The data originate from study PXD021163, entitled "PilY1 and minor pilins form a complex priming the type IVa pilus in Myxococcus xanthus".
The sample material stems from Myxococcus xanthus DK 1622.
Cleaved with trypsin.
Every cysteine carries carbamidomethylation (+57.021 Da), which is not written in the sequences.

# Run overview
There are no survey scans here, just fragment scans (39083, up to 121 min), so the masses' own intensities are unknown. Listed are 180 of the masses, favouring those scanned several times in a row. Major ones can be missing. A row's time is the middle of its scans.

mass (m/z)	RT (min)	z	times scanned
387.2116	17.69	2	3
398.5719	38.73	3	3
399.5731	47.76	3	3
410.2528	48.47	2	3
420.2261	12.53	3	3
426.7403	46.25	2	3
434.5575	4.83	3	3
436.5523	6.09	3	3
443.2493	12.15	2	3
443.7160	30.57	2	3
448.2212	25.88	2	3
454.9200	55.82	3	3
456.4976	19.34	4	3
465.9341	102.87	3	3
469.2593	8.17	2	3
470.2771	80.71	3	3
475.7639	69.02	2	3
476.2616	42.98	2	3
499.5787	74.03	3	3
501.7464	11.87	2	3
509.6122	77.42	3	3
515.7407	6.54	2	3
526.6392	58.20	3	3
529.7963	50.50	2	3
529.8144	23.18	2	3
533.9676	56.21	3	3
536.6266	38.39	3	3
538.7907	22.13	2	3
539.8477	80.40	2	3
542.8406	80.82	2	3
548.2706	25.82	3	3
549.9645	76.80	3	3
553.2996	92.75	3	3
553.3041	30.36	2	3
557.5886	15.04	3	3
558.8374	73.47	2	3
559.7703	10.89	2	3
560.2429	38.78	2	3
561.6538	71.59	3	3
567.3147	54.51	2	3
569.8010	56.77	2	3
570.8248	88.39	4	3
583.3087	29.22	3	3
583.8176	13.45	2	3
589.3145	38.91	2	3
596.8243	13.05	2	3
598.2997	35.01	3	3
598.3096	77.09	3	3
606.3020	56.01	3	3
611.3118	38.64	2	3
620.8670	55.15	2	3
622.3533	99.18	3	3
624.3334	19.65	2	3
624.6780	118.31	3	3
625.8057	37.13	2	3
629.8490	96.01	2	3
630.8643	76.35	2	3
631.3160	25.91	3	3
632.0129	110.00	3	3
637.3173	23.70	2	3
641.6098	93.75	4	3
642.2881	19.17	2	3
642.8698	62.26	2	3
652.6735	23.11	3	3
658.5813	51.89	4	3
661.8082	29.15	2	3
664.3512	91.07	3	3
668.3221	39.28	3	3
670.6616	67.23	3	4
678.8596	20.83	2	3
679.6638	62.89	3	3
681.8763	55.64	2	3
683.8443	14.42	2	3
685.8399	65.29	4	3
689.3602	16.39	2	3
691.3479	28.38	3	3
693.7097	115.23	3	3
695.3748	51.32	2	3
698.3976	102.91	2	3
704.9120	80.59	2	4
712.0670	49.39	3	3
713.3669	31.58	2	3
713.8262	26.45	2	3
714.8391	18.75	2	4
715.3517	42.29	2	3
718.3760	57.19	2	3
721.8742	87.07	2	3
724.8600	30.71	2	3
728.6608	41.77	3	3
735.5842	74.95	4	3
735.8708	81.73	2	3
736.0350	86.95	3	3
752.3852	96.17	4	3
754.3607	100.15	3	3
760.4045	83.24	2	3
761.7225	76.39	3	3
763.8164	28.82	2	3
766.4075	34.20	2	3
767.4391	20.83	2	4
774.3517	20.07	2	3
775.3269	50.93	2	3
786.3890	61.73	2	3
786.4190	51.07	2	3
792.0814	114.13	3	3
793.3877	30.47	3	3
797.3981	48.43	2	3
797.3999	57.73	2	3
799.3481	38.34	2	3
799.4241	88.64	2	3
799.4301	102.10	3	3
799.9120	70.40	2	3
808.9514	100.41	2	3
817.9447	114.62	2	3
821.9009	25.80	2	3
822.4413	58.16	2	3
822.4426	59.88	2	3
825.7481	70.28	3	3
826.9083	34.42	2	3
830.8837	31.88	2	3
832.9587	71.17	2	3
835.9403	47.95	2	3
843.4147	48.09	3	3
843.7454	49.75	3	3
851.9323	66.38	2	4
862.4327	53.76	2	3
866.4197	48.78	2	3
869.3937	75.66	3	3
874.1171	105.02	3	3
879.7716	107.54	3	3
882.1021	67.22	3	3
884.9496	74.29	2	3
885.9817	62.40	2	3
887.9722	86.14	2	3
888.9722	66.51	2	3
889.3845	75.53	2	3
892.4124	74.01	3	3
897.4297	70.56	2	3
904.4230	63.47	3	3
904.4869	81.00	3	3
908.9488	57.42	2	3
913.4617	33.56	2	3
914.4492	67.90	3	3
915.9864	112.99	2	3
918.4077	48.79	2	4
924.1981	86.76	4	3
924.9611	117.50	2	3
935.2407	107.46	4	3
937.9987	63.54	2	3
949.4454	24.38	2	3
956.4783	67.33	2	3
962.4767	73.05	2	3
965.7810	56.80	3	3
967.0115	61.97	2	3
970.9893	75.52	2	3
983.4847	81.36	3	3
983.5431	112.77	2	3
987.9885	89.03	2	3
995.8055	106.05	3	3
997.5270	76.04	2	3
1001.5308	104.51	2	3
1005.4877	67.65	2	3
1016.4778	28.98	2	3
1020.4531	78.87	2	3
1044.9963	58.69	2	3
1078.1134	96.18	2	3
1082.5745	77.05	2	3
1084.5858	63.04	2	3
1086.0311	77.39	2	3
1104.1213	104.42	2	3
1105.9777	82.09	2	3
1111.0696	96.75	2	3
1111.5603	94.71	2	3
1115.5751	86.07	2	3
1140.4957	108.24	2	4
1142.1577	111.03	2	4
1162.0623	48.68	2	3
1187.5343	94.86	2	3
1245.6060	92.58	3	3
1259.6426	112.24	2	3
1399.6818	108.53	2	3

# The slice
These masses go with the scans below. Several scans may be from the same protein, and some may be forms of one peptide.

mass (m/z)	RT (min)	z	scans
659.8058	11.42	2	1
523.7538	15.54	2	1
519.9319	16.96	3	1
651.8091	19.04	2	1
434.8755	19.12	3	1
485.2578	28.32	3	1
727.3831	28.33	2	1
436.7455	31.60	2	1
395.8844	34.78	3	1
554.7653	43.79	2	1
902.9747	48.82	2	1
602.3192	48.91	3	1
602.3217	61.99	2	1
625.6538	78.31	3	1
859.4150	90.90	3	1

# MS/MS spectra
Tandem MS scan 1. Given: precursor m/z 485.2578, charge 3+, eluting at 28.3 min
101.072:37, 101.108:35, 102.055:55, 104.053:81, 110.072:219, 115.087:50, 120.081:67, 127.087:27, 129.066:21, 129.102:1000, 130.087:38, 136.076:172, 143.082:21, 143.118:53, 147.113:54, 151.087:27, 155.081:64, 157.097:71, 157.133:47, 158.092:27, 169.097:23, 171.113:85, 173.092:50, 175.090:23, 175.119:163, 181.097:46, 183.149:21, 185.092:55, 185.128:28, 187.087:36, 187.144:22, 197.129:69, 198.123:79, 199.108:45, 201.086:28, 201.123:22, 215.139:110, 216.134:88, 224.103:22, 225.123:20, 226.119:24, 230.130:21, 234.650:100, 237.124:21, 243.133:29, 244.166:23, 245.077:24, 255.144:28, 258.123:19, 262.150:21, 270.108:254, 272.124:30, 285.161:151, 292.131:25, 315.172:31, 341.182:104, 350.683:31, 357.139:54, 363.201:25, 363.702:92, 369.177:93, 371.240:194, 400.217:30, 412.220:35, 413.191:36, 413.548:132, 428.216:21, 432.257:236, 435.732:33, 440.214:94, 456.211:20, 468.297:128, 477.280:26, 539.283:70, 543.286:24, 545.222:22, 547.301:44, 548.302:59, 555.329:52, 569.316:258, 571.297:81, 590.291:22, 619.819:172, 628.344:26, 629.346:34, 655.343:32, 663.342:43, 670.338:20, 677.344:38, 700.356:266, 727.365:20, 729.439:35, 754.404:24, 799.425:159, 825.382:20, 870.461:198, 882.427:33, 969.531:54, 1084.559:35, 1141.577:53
Peak assignments:
700.356 y6
569.316 y5
270.108 internal-PGD
432.257 y4
110.072 imm H
870.461 y8
619.819 y12²⁺
175.119 y1
799.425 y7
285.161 y5²⁺
413.548 y12³⁺
440.214 internal-PGDVA
369.177 internal-PGDV
216.134 b2
571.297 y11²⁺
104.053 imm M
198.123 b2-H2O
157.097 b3²⁺
539.283 internal-PGDVAV
969.531 y9
357.139 internal-SPGD
1141.577 y11
199.108 b2-NH3
663.342 y13²⁺
101.108 a1
1084.559 y10
435.732 y8²⁺
655.343 b7
350.683 y6²⁺
400.217 y7²⁺
272.124 internal-GDV
158.092 y1-NH3
754.404 b8
262.150 y2
Candidate sequences:
1) KSPGDVAVMHGLSR | very strong
From: Conserved domain protein (MXAN_4194, Q1D4Q4)

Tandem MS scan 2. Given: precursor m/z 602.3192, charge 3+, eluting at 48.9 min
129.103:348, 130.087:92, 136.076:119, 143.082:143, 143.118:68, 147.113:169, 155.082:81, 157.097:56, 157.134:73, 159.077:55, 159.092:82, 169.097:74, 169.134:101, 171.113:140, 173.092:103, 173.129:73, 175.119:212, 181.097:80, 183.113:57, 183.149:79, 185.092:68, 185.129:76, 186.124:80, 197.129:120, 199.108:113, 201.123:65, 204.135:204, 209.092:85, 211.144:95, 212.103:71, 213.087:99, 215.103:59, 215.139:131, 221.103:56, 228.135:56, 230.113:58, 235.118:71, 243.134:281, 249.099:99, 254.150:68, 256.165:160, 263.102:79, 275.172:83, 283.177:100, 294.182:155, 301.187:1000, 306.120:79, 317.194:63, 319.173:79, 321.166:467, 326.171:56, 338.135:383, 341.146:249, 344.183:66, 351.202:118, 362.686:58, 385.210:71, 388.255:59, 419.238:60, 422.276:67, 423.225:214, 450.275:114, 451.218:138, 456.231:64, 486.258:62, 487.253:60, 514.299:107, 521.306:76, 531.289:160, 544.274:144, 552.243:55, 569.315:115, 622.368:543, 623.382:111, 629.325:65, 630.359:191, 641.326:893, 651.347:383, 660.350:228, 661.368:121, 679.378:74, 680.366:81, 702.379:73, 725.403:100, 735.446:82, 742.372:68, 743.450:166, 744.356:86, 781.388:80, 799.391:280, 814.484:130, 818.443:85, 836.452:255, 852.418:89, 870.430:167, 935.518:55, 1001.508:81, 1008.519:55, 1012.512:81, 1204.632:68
Peak assignments:
301.187 y3
641.326 y7
321.166 y7²⁺
651.347 y15-H2O²⁺
129.103 y1-H2O
799.391 y9
836.452 b9
341.146 internal-PGGE
660.350 y15²⁺
204.135 y2
147.113 y1
870.430 y10
256.165 b3
294.182 internal-PPV
544.274 y6
143.082 b2
351.202 internal-PPVG
450.275 internal-PPVGV
283.177 y3-H2O
130.087 y1-NH3
852.418 y10-H2O
818.443 b9-H2O
680.366 b7
186.124 y2-H2O
781.388 y9-H2O
521.306 internal-PPVGVA
385.210 b4
212.103 internal-PGG
742.372 y8
1204.632 y14-H2O
254.150 internal-PVG
344.183 internal-LET
486.258 b5
487.253 y5
362.686 y8-H2O²⁺
230.113 internal-AGT
326.171 internal-LET-H2O
228.135 internal-GVA
1008.519 y12-H2O
935.518 b10
Candidate sequences:
1) AALETPPVGVAGTPGGEPGK | very strong
From: Lon protease 2 (lon2, P36774)

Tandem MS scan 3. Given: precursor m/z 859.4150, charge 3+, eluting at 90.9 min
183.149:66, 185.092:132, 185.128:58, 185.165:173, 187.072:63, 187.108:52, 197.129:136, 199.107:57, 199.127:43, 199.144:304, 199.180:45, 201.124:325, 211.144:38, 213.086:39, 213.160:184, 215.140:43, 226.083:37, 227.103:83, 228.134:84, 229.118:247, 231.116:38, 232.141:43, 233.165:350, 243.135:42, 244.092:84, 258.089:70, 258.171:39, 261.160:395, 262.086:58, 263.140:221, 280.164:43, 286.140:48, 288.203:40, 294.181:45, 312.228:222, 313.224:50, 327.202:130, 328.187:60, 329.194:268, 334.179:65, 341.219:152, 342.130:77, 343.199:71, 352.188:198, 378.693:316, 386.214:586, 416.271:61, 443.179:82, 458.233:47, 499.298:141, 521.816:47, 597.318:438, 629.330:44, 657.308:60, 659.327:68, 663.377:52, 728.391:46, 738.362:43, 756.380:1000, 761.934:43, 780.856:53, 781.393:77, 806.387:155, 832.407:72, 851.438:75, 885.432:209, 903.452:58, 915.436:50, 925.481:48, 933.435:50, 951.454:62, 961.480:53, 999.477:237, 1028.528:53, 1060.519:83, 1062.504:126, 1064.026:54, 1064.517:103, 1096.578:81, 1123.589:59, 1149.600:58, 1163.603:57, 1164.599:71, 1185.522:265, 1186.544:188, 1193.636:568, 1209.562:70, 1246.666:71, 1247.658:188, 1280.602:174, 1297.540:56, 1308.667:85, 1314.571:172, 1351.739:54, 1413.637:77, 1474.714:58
Peak assignments:
756.380 y7
386.214 y4
261.160 b2
233.165 a2
378.693 y7²⁺
329.194 y3
1185.522 y11
999.477 y9
312.228 internal-LVV
885.432 y8
1314.571 y12
499.298 y5
1064.517 b9
443.179 internal-PEDT
1413.637 y13
342.130 internal-PED
1164.599 b10+i
659.327 y6
951.454 b8
328.187 internal-VVE
657.308 internal-PEDTTL
1163.603 b10
1297.540 y12-NH3
933.435 b8-H2O
286.140 internal-VEG
232.141 y2
Candidate sequences:
1) LFFPEDTTLVVEGENEPCIGPGR | very strong
From: MOSC domain protein (MXAN_5914, Q1CZX2)

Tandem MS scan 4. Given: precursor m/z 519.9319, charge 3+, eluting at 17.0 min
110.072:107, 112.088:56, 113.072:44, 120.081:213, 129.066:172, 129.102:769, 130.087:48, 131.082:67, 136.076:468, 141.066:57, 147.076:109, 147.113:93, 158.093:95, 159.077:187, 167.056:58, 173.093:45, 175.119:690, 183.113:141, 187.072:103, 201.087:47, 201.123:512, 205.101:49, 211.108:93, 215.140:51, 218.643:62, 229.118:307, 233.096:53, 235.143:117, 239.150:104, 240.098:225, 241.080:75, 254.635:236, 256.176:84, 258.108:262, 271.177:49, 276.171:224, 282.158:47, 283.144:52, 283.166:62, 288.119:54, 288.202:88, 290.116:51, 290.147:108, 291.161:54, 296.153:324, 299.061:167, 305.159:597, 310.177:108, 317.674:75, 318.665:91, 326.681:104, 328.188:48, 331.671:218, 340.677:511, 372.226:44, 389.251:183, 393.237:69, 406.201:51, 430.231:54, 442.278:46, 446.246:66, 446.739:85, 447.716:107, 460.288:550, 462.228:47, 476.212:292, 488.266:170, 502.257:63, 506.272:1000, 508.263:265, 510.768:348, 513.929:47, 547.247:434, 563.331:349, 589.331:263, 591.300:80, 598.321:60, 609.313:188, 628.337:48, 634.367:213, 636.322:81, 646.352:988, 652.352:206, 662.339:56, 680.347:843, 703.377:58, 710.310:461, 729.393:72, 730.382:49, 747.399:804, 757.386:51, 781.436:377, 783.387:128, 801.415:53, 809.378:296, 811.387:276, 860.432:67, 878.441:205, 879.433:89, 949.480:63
Peak assignments:
646.352 y6
680.347 b6
747.399 y7
175.119 y1
305.159 b5²⁺
460.288 y4
340.677 b6²⁺
296.153 b5-H2O²⁺
811.387 b7
508.263 b4
589.331 y5
258.108 internal-GEA
254.635 b4²⁺
240.098 internal-GEA-H2O
331.671 b6-H2O²⁺
120.081 b2-NH3²⁺
652.352 a6
878.441 y8
609.313 b5
159.077 internal-TG
389.251 y3
110.072 imm H
447.716 b8-H2O²⁺
239.150 b2-NH3
187.072 internal-GE
158.093 y1-NH3
288.202 y2
256.176 b2
591.300 b5-H2O
729.393 y7-H2O
393.237 b3
860.432 y8-H2O
131.082 internal-TG-CO
949.480 y9
141.066 internal-TG-H2O
662.339 b6-H2O
112.088 imm R-NH3
288.119 internal-DTA
233.096 internal-MT
406.201 b7²⁺
290.116 internal-MTG
215.140 internal-TL
205.101 internal-MT-CO
271.177 y2-NH3
628.337 y6-H2O
513.929 prec-H2O³⁺
201.087 internal-EA
442.278 y4-H2O
173.093 internal-TA
372.226 y3-NH3
Candidate sequences:
1) VRHDTAMTGEATLR | very strong
From: Lon protease 2 (lon2, P36774)
Probably co-isolated: EVVYAGEDR [z=2] - b2 229.118, y2 290.147, b3 328.188, y4 476.212, y5 547.247, y6 710.310, y7 809.378

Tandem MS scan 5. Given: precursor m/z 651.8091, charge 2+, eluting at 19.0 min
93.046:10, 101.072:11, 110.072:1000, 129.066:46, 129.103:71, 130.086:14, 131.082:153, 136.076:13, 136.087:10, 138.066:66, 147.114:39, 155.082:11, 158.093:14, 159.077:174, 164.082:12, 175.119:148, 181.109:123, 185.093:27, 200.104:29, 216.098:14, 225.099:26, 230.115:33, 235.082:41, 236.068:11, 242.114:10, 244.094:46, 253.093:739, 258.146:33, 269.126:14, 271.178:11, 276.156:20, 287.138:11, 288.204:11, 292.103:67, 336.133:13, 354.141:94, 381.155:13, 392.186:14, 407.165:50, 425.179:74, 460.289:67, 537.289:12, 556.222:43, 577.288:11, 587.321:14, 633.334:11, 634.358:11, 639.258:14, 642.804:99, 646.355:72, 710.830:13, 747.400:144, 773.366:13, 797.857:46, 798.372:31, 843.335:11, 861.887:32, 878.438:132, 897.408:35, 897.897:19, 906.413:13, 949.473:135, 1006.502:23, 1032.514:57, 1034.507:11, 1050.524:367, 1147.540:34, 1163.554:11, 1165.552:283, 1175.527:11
Compared with scan 4, the neutral mass is about 255.17 Da lighter. Shared peaks include that scan's y1, y2, y4, y6, y7, y8 and y9. Shifted by that mass: that scan's b4 to 253.093 (b2 here), b5 to 354.141 (b3 here), b6 to 425.179 (b4 here), b7 to 556.222 (b5 here).
Peak assignments:
110.072 imm H
253.093 b2
1050.524 y10
1165.552 y11
159.077 internal-TG
131.082 internal-TG-CO
175.119 y1
747.400 y7
949.473 y9
878.438 y8
642.804 prec-H2O²⁺
354.141 b3
425.179 b4
646.355 y6
460.289 y4
1032.514 y10-H2O
407.165 b4-H2O
556.222 b5
235.082 b2-H2O
1147.540 y11-H2O
225.099 a2
639.258 b6-H2O
158.093 y1-NH3
336.133 b3-H2O
843.335 b8
271.178 y2-NH3
288.204 y2
Candidate sequences:
1) HDTAMTGEATLR | very strong
From: Lon protease 2 (lon2, P36774)

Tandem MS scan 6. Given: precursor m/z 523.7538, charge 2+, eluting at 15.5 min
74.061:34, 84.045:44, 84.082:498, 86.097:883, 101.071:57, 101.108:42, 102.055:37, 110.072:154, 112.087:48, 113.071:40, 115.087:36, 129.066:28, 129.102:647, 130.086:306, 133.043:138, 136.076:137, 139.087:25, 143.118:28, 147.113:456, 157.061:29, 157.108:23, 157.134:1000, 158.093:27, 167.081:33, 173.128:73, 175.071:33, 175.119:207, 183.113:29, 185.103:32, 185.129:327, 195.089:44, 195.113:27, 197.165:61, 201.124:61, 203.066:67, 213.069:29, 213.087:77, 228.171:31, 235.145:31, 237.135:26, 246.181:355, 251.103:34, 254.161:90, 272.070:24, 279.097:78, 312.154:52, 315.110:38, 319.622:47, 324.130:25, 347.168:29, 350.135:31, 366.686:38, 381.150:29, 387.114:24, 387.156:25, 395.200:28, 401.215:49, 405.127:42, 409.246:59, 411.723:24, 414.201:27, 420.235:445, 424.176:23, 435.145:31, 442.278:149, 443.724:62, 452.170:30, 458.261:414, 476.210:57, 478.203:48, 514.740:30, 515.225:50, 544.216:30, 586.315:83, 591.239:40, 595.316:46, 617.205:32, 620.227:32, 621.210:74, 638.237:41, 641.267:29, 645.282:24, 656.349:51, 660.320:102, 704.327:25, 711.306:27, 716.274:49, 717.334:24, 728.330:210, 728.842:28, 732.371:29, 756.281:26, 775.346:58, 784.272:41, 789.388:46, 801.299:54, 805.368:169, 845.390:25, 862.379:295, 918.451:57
Peak assignments:
157.134 a2
86.097 imm L/I
129.102 y1-H2O
84.082 imm K-NH3
147.113 y1
458.261 y4
246.181 y2
185.129 b2
130.086 y1-NH3
862.379 y8
660.320 y6
213.087 internal-DP
173.128 internal-LS-CO
203.066 internal-SD
201.124 internal-LS
775.346 y7
312.154 internal-PDV
101.108 imm K
405.127 internal-SDSD
175.071 internal-SD-CO
228.171 y2-H2O
183.113 internal-LS-H2O
Candidate sequences:
1) ALSDSDPDVK | very strong
From: Conserved domain protein (MXAN_4194, Q1D4Q4)

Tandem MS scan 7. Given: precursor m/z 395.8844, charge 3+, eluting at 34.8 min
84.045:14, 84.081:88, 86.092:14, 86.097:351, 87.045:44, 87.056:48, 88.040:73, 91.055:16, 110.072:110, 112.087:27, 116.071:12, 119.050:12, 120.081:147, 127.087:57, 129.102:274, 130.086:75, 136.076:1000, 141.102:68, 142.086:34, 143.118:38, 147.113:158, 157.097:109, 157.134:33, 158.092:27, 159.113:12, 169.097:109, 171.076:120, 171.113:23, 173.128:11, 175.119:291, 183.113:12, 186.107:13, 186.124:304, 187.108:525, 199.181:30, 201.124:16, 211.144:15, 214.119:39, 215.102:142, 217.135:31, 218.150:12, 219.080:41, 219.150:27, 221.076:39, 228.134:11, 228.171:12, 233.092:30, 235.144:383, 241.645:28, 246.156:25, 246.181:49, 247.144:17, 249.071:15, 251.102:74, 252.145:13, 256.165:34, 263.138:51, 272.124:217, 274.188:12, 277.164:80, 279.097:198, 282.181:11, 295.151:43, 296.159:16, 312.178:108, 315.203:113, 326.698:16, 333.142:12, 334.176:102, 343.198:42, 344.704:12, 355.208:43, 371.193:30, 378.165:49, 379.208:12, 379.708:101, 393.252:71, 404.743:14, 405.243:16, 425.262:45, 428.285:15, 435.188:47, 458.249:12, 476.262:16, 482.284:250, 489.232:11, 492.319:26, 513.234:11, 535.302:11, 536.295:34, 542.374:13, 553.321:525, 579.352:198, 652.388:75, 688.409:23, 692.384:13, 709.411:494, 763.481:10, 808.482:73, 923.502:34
Peak assignments:
136.076 imm Y
187.108 internal-DV-CO
553.321 y5
709.411 y7
235.144 a2
86.097 imm L/I
175.119 y1
129.102 internal-VG-CO
482.284 y4
272.124 internal-DVG
279.097 internal-YD
215.102 internal-DV
110.072 imm H
157.097 internal-VG
312.178 y2
277.164 y5²⁺
652.388 y6
251.102 internal-YD-CO
88.040 imm D
808.482 y8
263.138 b2
378.165 b3
435.188 internal-YDVG
425.262 y3
355.208 y7²⁺
295.151 y2-NH3
143.118 internal-VA-CO
923.502 y9
256.165 internal-VGV
536.295 y5-NH3
371.193 internal-DVGV
241.645 y4²⁺
158.092 y1-NH3
112.087 imm R-NH3
171.113 internal-VA
326.698 y6²⁺
404.743 y8²⁺
692.384 y7-NH3
379.208 internal-AGIH
228.134 internal-GVA
Candidate sequences:
1) VYDVGVAGIHR | very strong
From: Circadian phase modifier CpmA-like protein (MXAN_6690, Q1CXR6)

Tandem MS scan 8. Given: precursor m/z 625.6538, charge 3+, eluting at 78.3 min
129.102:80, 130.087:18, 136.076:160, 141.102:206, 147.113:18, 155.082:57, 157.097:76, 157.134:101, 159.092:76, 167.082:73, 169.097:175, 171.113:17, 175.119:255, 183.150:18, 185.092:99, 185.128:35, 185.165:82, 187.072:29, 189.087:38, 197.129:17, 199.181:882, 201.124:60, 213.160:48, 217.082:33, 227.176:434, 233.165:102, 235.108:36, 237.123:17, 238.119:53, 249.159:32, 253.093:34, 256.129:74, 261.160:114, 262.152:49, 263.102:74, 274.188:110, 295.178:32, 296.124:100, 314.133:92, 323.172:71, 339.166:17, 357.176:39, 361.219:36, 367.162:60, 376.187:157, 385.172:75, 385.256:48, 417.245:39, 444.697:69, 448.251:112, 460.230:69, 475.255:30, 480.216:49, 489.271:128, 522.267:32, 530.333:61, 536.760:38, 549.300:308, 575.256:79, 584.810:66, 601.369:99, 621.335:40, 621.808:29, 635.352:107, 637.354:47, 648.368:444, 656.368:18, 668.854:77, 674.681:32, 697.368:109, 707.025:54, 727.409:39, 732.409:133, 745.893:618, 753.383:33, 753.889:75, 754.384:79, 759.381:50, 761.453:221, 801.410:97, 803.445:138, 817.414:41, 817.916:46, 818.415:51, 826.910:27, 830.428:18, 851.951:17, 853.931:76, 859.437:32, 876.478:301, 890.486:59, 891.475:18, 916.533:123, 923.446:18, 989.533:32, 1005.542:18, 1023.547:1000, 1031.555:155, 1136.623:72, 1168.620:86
Peak assignments:
745.893 y14²⁺
175.119 y1
141.102 a2
169.097 b2
1031.555 y9
803.445 y7
732.409 y6
916.533 y8
697.368 y13²⁺
296.124 internal-PSE-H2O
601.369 y5
801.410 y15-H2O²⁺
314.133 internal-PSE
1168.620 y10
575.256 internal-PGPAHD
668.854 y12²⁺
853.931 y16²⁺
385.172 b4
256.129 b3
323.172 internal-PGPA
460.230 internal-PGPAH
584.810 y10²⁺
530.333 y4
367.162 b4-H2O
238.119 b3-H2O
480.216 b10²⁺
417.245 y3
357.176 a4
536.760 b11²⁺
Candidate sequences:
1) APSEPGPAHDLAMALLER | very strong
From: Conserved domain protein (MXAN_4194, Q1D4Q4)
Probably co-isolated: IIFDIVTSSVR [z=2] - b2 227.176, y2 274.188, y3 361.219, y4 448.251, b4 489.271, y5 549.300, y6 648.368, y7 761.453, y8 876.478, y9 1023.547

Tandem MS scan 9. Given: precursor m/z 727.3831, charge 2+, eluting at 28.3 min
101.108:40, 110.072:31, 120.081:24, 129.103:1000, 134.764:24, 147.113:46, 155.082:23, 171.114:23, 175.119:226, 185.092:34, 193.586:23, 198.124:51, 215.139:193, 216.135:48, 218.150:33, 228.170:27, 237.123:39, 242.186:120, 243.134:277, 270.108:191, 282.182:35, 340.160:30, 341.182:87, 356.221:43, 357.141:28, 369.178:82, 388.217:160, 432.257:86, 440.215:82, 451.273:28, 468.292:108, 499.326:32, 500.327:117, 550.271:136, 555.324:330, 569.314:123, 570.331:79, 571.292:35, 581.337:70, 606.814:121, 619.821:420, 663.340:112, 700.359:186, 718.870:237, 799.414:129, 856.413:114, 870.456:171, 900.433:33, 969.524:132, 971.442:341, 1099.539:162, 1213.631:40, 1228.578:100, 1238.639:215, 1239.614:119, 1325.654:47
Same neutral mass as scan 1, in a different charge state and at about the same time. The peaks in common include scan 1's y5, y6, y7, y8, y9, y11²⁺, y12²⁺ and y13²⁺.
Peak assignments:
619.821 y12²⁺
718.870 prec-NH3²⁺
175.119 y1
1238.639 y12
270.108 internal-PGD
700.359 y6
870.456 y8
969.524 y9
799.414 y7
569.314 y5
663.340 y13²⁺
432.257 y4
369.178 internal-PGDV
440.215 internal-PGDVA
198.124 b2-H2O
216.135 b2
1325.654 y13
101.108 a1
571.292 y11²⁺
110.072 imm H
357.141 internal-SPGD
Candidate sequences:
1) KSPGDVAVMHGLSR | very strong
From: Conserved domain protein (MXAN_4194, Q1D4Q4)

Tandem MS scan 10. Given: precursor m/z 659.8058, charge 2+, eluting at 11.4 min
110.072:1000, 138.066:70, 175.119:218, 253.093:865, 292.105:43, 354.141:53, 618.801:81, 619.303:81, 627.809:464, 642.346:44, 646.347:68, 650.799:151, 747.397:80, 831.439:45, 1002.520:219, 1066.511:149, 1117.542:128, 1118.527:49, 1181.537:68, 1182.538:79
Against scan 5, this peptide measures about 15.99 Da heavier. Recurring here: that scan's b2, b3, y1, y6 and y7. Moved by the same mass: that scan's y10 to 1066.511, y11 to 1181.537.
Peak assignments:
110.072 imm H
253.093 b2
627.809 prec-CH4SO²⁺
1002.520 y10-CH4SO
175.119 y1
650.799 prec-H2O²⁺
1066.511 y10
1117.542 y11-CH4SO
747.397 y7
1182.538 y11+i
646.347 y6
1181.537 y11
354.141 b3
Candidate sequences:
1) HDTAM[+15.9949]TGEATLR | very strong
From: Lon protease 2 (lon2, P36774)

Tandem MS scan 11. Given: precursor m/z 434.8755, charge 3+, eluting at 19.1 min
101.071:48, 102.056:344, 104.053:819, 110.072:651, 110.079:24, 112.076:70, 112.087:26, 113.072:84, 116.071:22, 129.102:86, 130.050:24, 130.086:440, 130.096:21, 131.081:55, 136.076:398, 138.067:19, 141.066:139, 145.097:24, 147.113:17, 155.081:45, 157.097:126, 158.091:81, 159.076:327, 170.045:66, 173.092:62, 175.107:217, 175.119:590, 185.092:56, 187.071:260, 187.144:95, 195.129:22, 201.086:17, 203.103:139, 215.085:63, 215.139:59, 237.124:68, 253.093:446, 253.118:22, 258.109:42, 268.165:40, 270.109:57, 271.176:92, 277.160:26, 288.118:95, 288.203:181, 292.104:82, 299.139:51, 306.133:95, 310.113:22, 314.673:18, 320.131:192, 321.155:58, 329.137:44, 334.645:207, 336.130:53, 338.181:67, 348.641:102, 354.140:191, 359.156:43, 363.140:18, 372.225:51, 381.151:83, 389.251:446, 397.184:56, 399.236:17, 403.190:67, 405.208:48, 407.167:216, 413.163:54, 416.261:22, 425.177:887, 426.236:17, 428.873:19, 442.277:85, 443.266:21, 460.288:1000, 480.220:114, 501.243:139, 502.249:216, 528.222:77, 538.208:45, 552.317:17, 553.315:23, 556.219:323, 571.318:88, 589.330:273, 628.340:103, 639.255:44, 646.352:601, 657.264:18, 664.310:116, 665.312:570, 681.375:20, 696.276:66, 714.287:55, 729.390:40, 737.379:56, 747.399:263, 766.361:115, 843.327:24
The same neutral mass as scan 5, in a different charge state and at about the same time. The peaks in common include that scan's b4, b5, b8, y1, y2, y4, y6 and y7.
Peak assignments:
460.288 y4
425.177 b4
104.053 imm M
110.072 imm H
646.352 y6
175.119 y1
389.251 y3
253.093 b2
102.056 imm E
159.076 internal-TG
556.219 b5
589.330 y5
747.399 y7
187.071 internal-GE
407.167 b4-H2O
320.131 b6-H2O²⁺
354.140 b3
288.203 y2
141.066 internal-TG-H2O
628.340 y6-H2O
348.641 b7-H2O²⁺
187.144 internal-TL-CO
288.118 internal-DTA
271.176 y2-NH3
571.318 y5-H2O
442.277 y4-H2O
158.091 y1-NH3
528.222 a5
696.276 b7-H2O
173.092 internal-TA
215.139 internal-TL
270.109 internal-DTA-H2O
397.184 a4
714.287 b7
131.081 internal-TG-CO
413.163 b8-H2O²⁺
336.130 b3-H2O
372.225 y3-NH3
538.208 b5-H2O
155.081 internal-TA-H2O
639.255 b6-H2O
329.137 b6²⁺
359.156 internal-TGEA
258.109 internal-GEA
729.390 y7-H2O
112.087 imm R-NH3
145.097 internal-TA-CO
843.327 b8
195.129 y3²⁺
443.266 y4-NH3
428.873 prec-H2O³⁺
314.673 y6-H2O²⁺
657.264 b6
201.086 internal-EA
Candidate sequences:
1) HDTAMTGEATLR | very strong
From: Lon protease 2 (lon2, P36774)

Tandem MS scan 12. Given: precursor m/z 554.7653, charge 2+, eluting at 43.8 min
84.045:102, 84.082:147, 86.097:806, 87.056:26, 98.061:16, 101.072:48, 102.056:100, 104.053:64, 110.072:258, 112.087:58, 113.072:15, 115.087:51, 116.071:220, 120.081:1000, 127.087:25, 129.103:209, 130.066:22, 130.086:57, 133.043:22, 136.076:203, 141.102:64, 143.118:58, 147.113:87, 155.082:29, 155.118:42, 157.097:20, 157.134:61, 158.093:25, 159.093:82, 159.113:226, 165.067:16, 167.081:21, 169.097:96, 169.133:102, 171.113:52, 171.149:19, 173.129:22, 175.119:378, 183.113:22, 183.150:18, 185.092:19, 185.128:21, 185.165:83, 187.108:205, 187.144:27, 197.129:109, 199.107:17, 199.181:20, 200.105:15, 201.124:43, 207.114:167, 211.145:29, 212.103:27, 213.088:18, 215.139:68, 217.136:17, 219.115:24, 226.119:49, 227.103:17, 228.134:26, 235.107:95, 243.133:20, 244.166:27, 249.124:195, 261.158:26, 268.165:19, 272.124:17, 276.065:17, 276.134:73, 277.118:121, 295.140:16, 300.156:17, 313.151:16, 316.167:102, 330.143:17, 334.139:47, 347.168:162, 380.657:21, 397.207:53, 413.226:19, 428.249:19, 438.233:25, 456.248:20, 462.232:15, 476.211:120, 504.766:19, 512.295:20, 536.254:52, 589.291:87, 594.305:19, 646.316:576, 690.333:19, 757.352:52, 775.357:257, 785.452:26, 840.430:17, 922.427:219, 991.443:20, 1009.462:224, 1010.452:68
Peak assignments:
120.081 imm F
86.097 imm L/I
646.316 y6
175.119 y1
775.357 y7
159.113 a2
1009.462 y9
922.427 y8
187.108 b2
249.124 internal-FE-CO
207.114 internal-SF-CO
347.168 y3
277.118 internal-FE
476.211 y4
316.167 b3-H2O
84.045 imm E-H2O
102.056 imm E
169.097 b2-H2O
235.107 internal-SF
589.291 y5
215.139 internal-LE-CO
143.118 internal-GL-CO
112.087 imm R-NH3
171.113 internal-GL
757.352 y7-H2O
334.139 internal-FEG
158.093 y1-NH3
991.443 y9-H2O
243.133 internal-LE
330.143 y3-NH3
300.156 internal-EGL
Candidate sequences:
1) VSFEGLEGDR | very strong
From: MOSC domain protein (MXAN_5914, Q1CZX2)

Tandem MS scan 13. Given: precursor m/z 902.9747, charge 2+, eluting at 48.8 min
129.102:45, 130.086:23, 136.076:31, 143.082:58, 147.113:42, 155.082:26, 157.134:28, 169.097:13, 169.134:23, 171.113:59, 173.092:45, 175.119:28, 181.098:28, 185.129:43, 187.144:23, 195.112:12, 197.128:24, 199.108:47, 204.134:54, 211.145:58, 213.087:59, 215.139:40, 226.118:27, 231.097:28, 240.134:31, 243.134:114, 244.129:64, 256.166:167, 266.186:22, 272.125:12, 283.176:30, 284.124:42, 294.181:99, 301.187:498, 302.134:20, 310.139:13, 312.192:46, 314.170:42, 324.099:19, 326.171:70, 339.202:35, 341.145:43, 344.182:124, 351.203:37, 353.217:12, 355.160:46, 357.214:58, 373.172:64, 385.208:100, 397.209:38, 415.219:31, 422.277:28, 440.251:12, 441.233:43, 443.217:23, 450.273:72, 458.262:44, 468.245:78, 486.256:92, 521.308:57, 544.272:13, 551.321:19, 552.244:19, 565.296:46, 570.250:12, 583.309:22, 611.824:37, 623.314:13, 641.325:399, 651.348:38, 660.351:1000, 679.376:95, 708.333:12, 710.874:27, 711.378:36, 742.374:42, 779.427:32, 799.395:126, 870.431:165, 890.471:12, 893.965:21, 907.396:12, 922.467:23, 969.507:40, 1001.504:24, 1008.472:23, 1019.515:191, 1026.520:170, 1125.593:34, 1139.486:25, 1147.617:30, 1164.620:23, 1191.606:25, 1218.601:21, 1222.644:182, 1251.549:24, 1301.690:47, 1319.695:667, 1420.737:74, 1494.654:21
The same neutral mass as scan 2, at another charge and at about the same time. Shared peaks include that scan's y2, y3, y6, y7, y8, y9, y10 and y15²⁺.
Peak assignments:
660.351 y15²⁺
1319.695 y15
301.187 y3
641.325 y7
1222.644 y14
1026.520 y12
256.166 b3
870.431 y10
799.395 y9
344.182 internal-LET
243.134 internal-LE
385.208 b4
294.181 internal-PPV
486.256 b5
468.245 b5-H2O
1420.737 y16
450.273 internal-PPVGV
326.171 internal-LET-H2O
213.087 internal-ET-H2O
171.113 internal-VA
357.214 a4
143.082 b2
521.308 internal-PPVGVA
204.134 y2
199.108 internal-TP
1301.690 y15-H2O
565.296 b6-H2O
129.102 y1-H2O
458.262 a5
341.145 internal-PGGE
185.129 internal-AL
441.233 internal-LETP
147.113 y1
284.124 internal-GEP
314.170 internal-ALE
742.374 y8
215.139 internal-LE-CO
969.507 y11
651.348 y15-H2O²⁺
611.824 y14²⁺
351.203 internal-PPVG
711.378 y16²⁺+i
1125.593 y13
779.427 b8
415.219 internal-ALET
283.176 y3-H2O
181.098 internal-TP-H2O
157.134 internal-AL-CO
231.097 internal-ET
710.874 y16²⁺
155.082 internal-PG
197.128 internal-PV
169.134 internal-PV-CO
1164.620 b13
130.086 y1-NH3
583.309 b6
893.965 prec-H2O²⁺
544.272 y6
623.314 y7-H2O
353.217 internal-PVGV
195.112 internal-PP
Candidate sequences:
1) AALETPPVGVAGTPGGEPGK | very strong
From: Lon protease 2 (lon2, P36774)

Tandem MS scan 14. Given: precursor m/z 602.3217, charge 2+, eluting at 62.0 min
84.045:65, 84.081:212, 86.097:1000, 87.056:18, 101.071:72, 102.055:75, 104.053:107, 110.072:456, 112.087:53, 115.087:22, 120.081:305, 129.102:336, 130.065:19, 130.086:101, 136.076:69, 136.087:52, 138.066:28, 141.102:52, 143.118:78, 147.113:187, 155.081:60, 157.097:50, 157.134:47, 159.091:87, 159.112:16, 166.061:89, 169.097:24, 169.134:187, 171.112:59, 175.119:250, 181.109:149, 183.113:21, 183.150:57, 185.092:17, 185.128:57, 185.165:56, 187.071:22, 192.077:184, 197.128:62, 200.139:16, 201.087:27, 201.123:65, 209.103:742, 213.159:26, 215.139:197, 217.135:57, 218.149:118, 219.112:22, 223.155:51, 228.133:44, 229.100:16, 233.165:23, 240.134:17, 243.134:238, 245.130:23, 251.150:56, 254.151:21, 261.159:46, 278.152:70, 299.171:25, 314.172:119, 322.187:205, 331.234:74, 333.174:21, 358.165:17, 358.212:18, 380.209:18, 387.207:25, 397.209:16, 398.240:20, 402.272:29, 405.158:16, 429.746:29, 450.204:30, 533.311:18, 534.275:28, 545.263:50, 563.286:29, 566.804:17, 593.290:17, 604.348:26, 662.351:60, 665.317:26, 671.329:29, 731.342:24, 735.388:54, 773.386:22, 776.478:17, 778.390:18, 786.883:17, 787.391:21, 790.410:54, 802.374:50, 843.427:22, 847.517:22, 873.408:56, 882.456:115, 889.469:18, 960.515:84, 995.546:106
Peak assignments:
86.097 imm L/I
209.103 b2
110.072 imm H
129.102 y1-H2O
120.081 imm F
84.081 imm K-NH3
322.187 b3
147.113 y1
181.109 a2
218.149 y2
882.456 y8
104.053 imm M
995.546 y9
130.086 y1-NH3
331.234 y3
201.123 y2-NH3
185.128 internal-AL
873.408 b8
251.150 internal-HL
735.388 y7
223.155 internal-HL-CO
802.374 b7
157.134 internal-AL-CO
261.159 internal-LF
402.272 y4
671.329 b6
604.348 y6
387.207 internal-AMAL
233.165 internal-LF-CO
533.311 y5
566.804 y10²⁺
200.139 y2-H2O
Candidate sequences:
1) AHLFMAMALAK | very strong
From: Conserved domain protein (MXAN_4194, Q1D4Q4)
Probably co-isolated: IEAVQVLGDMK [z=2] - b2 243.134, y2 278.152, b3 314.172, y4 450.204, y5 563.286, y6 662.351, y7 790.410, y9 960.515

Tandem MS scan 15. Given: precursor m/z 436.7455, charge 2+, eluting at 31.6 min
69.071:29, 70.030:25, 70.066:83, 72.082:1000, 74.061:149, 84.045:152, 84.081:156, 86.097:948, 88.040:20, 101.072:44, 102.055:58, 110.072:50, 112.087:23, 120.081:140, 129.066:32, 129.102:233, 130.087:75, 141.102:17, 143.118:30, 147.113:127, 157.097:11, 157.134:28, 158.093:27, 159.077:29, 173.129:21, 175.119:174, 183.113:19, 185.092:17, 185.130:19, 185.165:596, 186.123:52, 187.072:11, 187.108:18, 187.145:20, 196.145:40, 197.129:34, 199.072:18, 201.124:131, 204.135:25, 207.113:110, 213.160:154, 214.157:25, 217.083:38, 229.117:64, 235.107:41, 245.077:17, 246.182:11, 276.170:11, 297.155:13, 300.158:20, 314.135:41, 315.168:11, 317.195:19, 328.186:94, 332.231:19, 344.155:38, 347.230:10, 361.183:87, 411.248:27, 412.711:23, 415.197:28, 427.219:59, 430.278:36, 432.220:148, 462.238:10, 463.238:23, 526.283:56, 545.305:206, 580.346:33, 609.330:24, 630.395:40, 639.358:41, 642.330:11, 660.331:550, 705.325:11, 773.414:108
Peak assignments:
72.082 imm V
86.097 imm L/I
185.165 a2
660.331 y6
545.305 y5
175.119 y1
213.160 b2
84.045 imm E-H2O
432.220 y4
201.124 internal-LD-CO
773.414 y7
328.186 b3
361.183 y3
229.117 internal-LD
102.055 imm E
101.072 internal-AG-CO
344.155 y3-NH3
129.066 internal-AG
159.077 internal-GE-CO
415.197 y4-NH3
157.134 internal-LA-CO
158.093 y1-NH3
112.087 imm R-NH3
300.158 internal-DLA
88.040 imm D
185.130 internal-LA
187.072 internal-GE
Candidate sequences:
1) VLDLAGER | very strong
From: Conserved domain protein (MXAN_4194, Q1D4Q4)

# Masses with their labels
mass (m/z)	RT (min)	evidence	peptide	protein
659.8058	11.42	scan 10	HDTAM[+15.9949]TGEATLR	lon2
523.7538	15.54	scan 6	ALSDSDPDVK	Conserved domain protein (Q1D4Q4)
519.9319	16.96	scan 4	VRHDTAMTGEATLR	lon2
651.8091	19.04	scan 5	HDTAMTGEATLR	lon2
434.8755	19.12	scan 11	HDTAMTGEATLR	lon2
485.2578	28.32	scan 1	KSPGDVAVMHGLSR	Conserved domain protein (Q1D4Q4)
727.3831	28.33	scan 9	KSPGDVAVMHGLSR	Conserved domain protein (Q1D4Q4)
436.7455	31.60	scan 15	VLDLAGER	Conserved domain protein (Q1D4Q4)
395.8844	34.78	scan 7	VYDVGVAGIHR	Circadian phase modifier CpmA-like protein (Q1CXR6)
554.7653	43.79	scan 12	VSFEGLEGDR	MOSC domain protein (Q1CZX2)
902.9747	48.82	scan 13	AALETPPVGVAGTPGGEPGK	lon2
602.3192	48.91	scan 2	AALETPPVGVAGTPGGEPGK	lon2
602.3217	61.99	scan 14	AHLFMAMALAK	Conserved domain protein (Q1D4Q4)
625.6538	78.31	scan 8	APSEPGPAHDLAMALLER	Conserved domain protein (Q1D4Q4)
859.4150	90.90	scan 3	LFFPEDTTLVVEGENEPCIGPGR	MOSC domain protein (Q1CZX2)

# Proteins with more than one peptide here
- Scans 1, 6, 8, 9, 14 and 15: 5 peptides of Conserved domain protein (MXAN_4194, Q1D4Q4). These scans cover residues 54-75, 89-106, 129-139 and 152-161 of its 178 residues.
- Scans 2, 4, 5, 10, 11 and 13: 3 peptides of Lon protease 2 (lon2, P36774). These scans cover residues 720-733 and 792-811 of its 827 residues.
- Scans 3 and 12: 2 peptides of MOSC domain protein (MXAN_5914, Q1CZX2). These scans cover residues 34-43 and 116-138 of its 197 residues.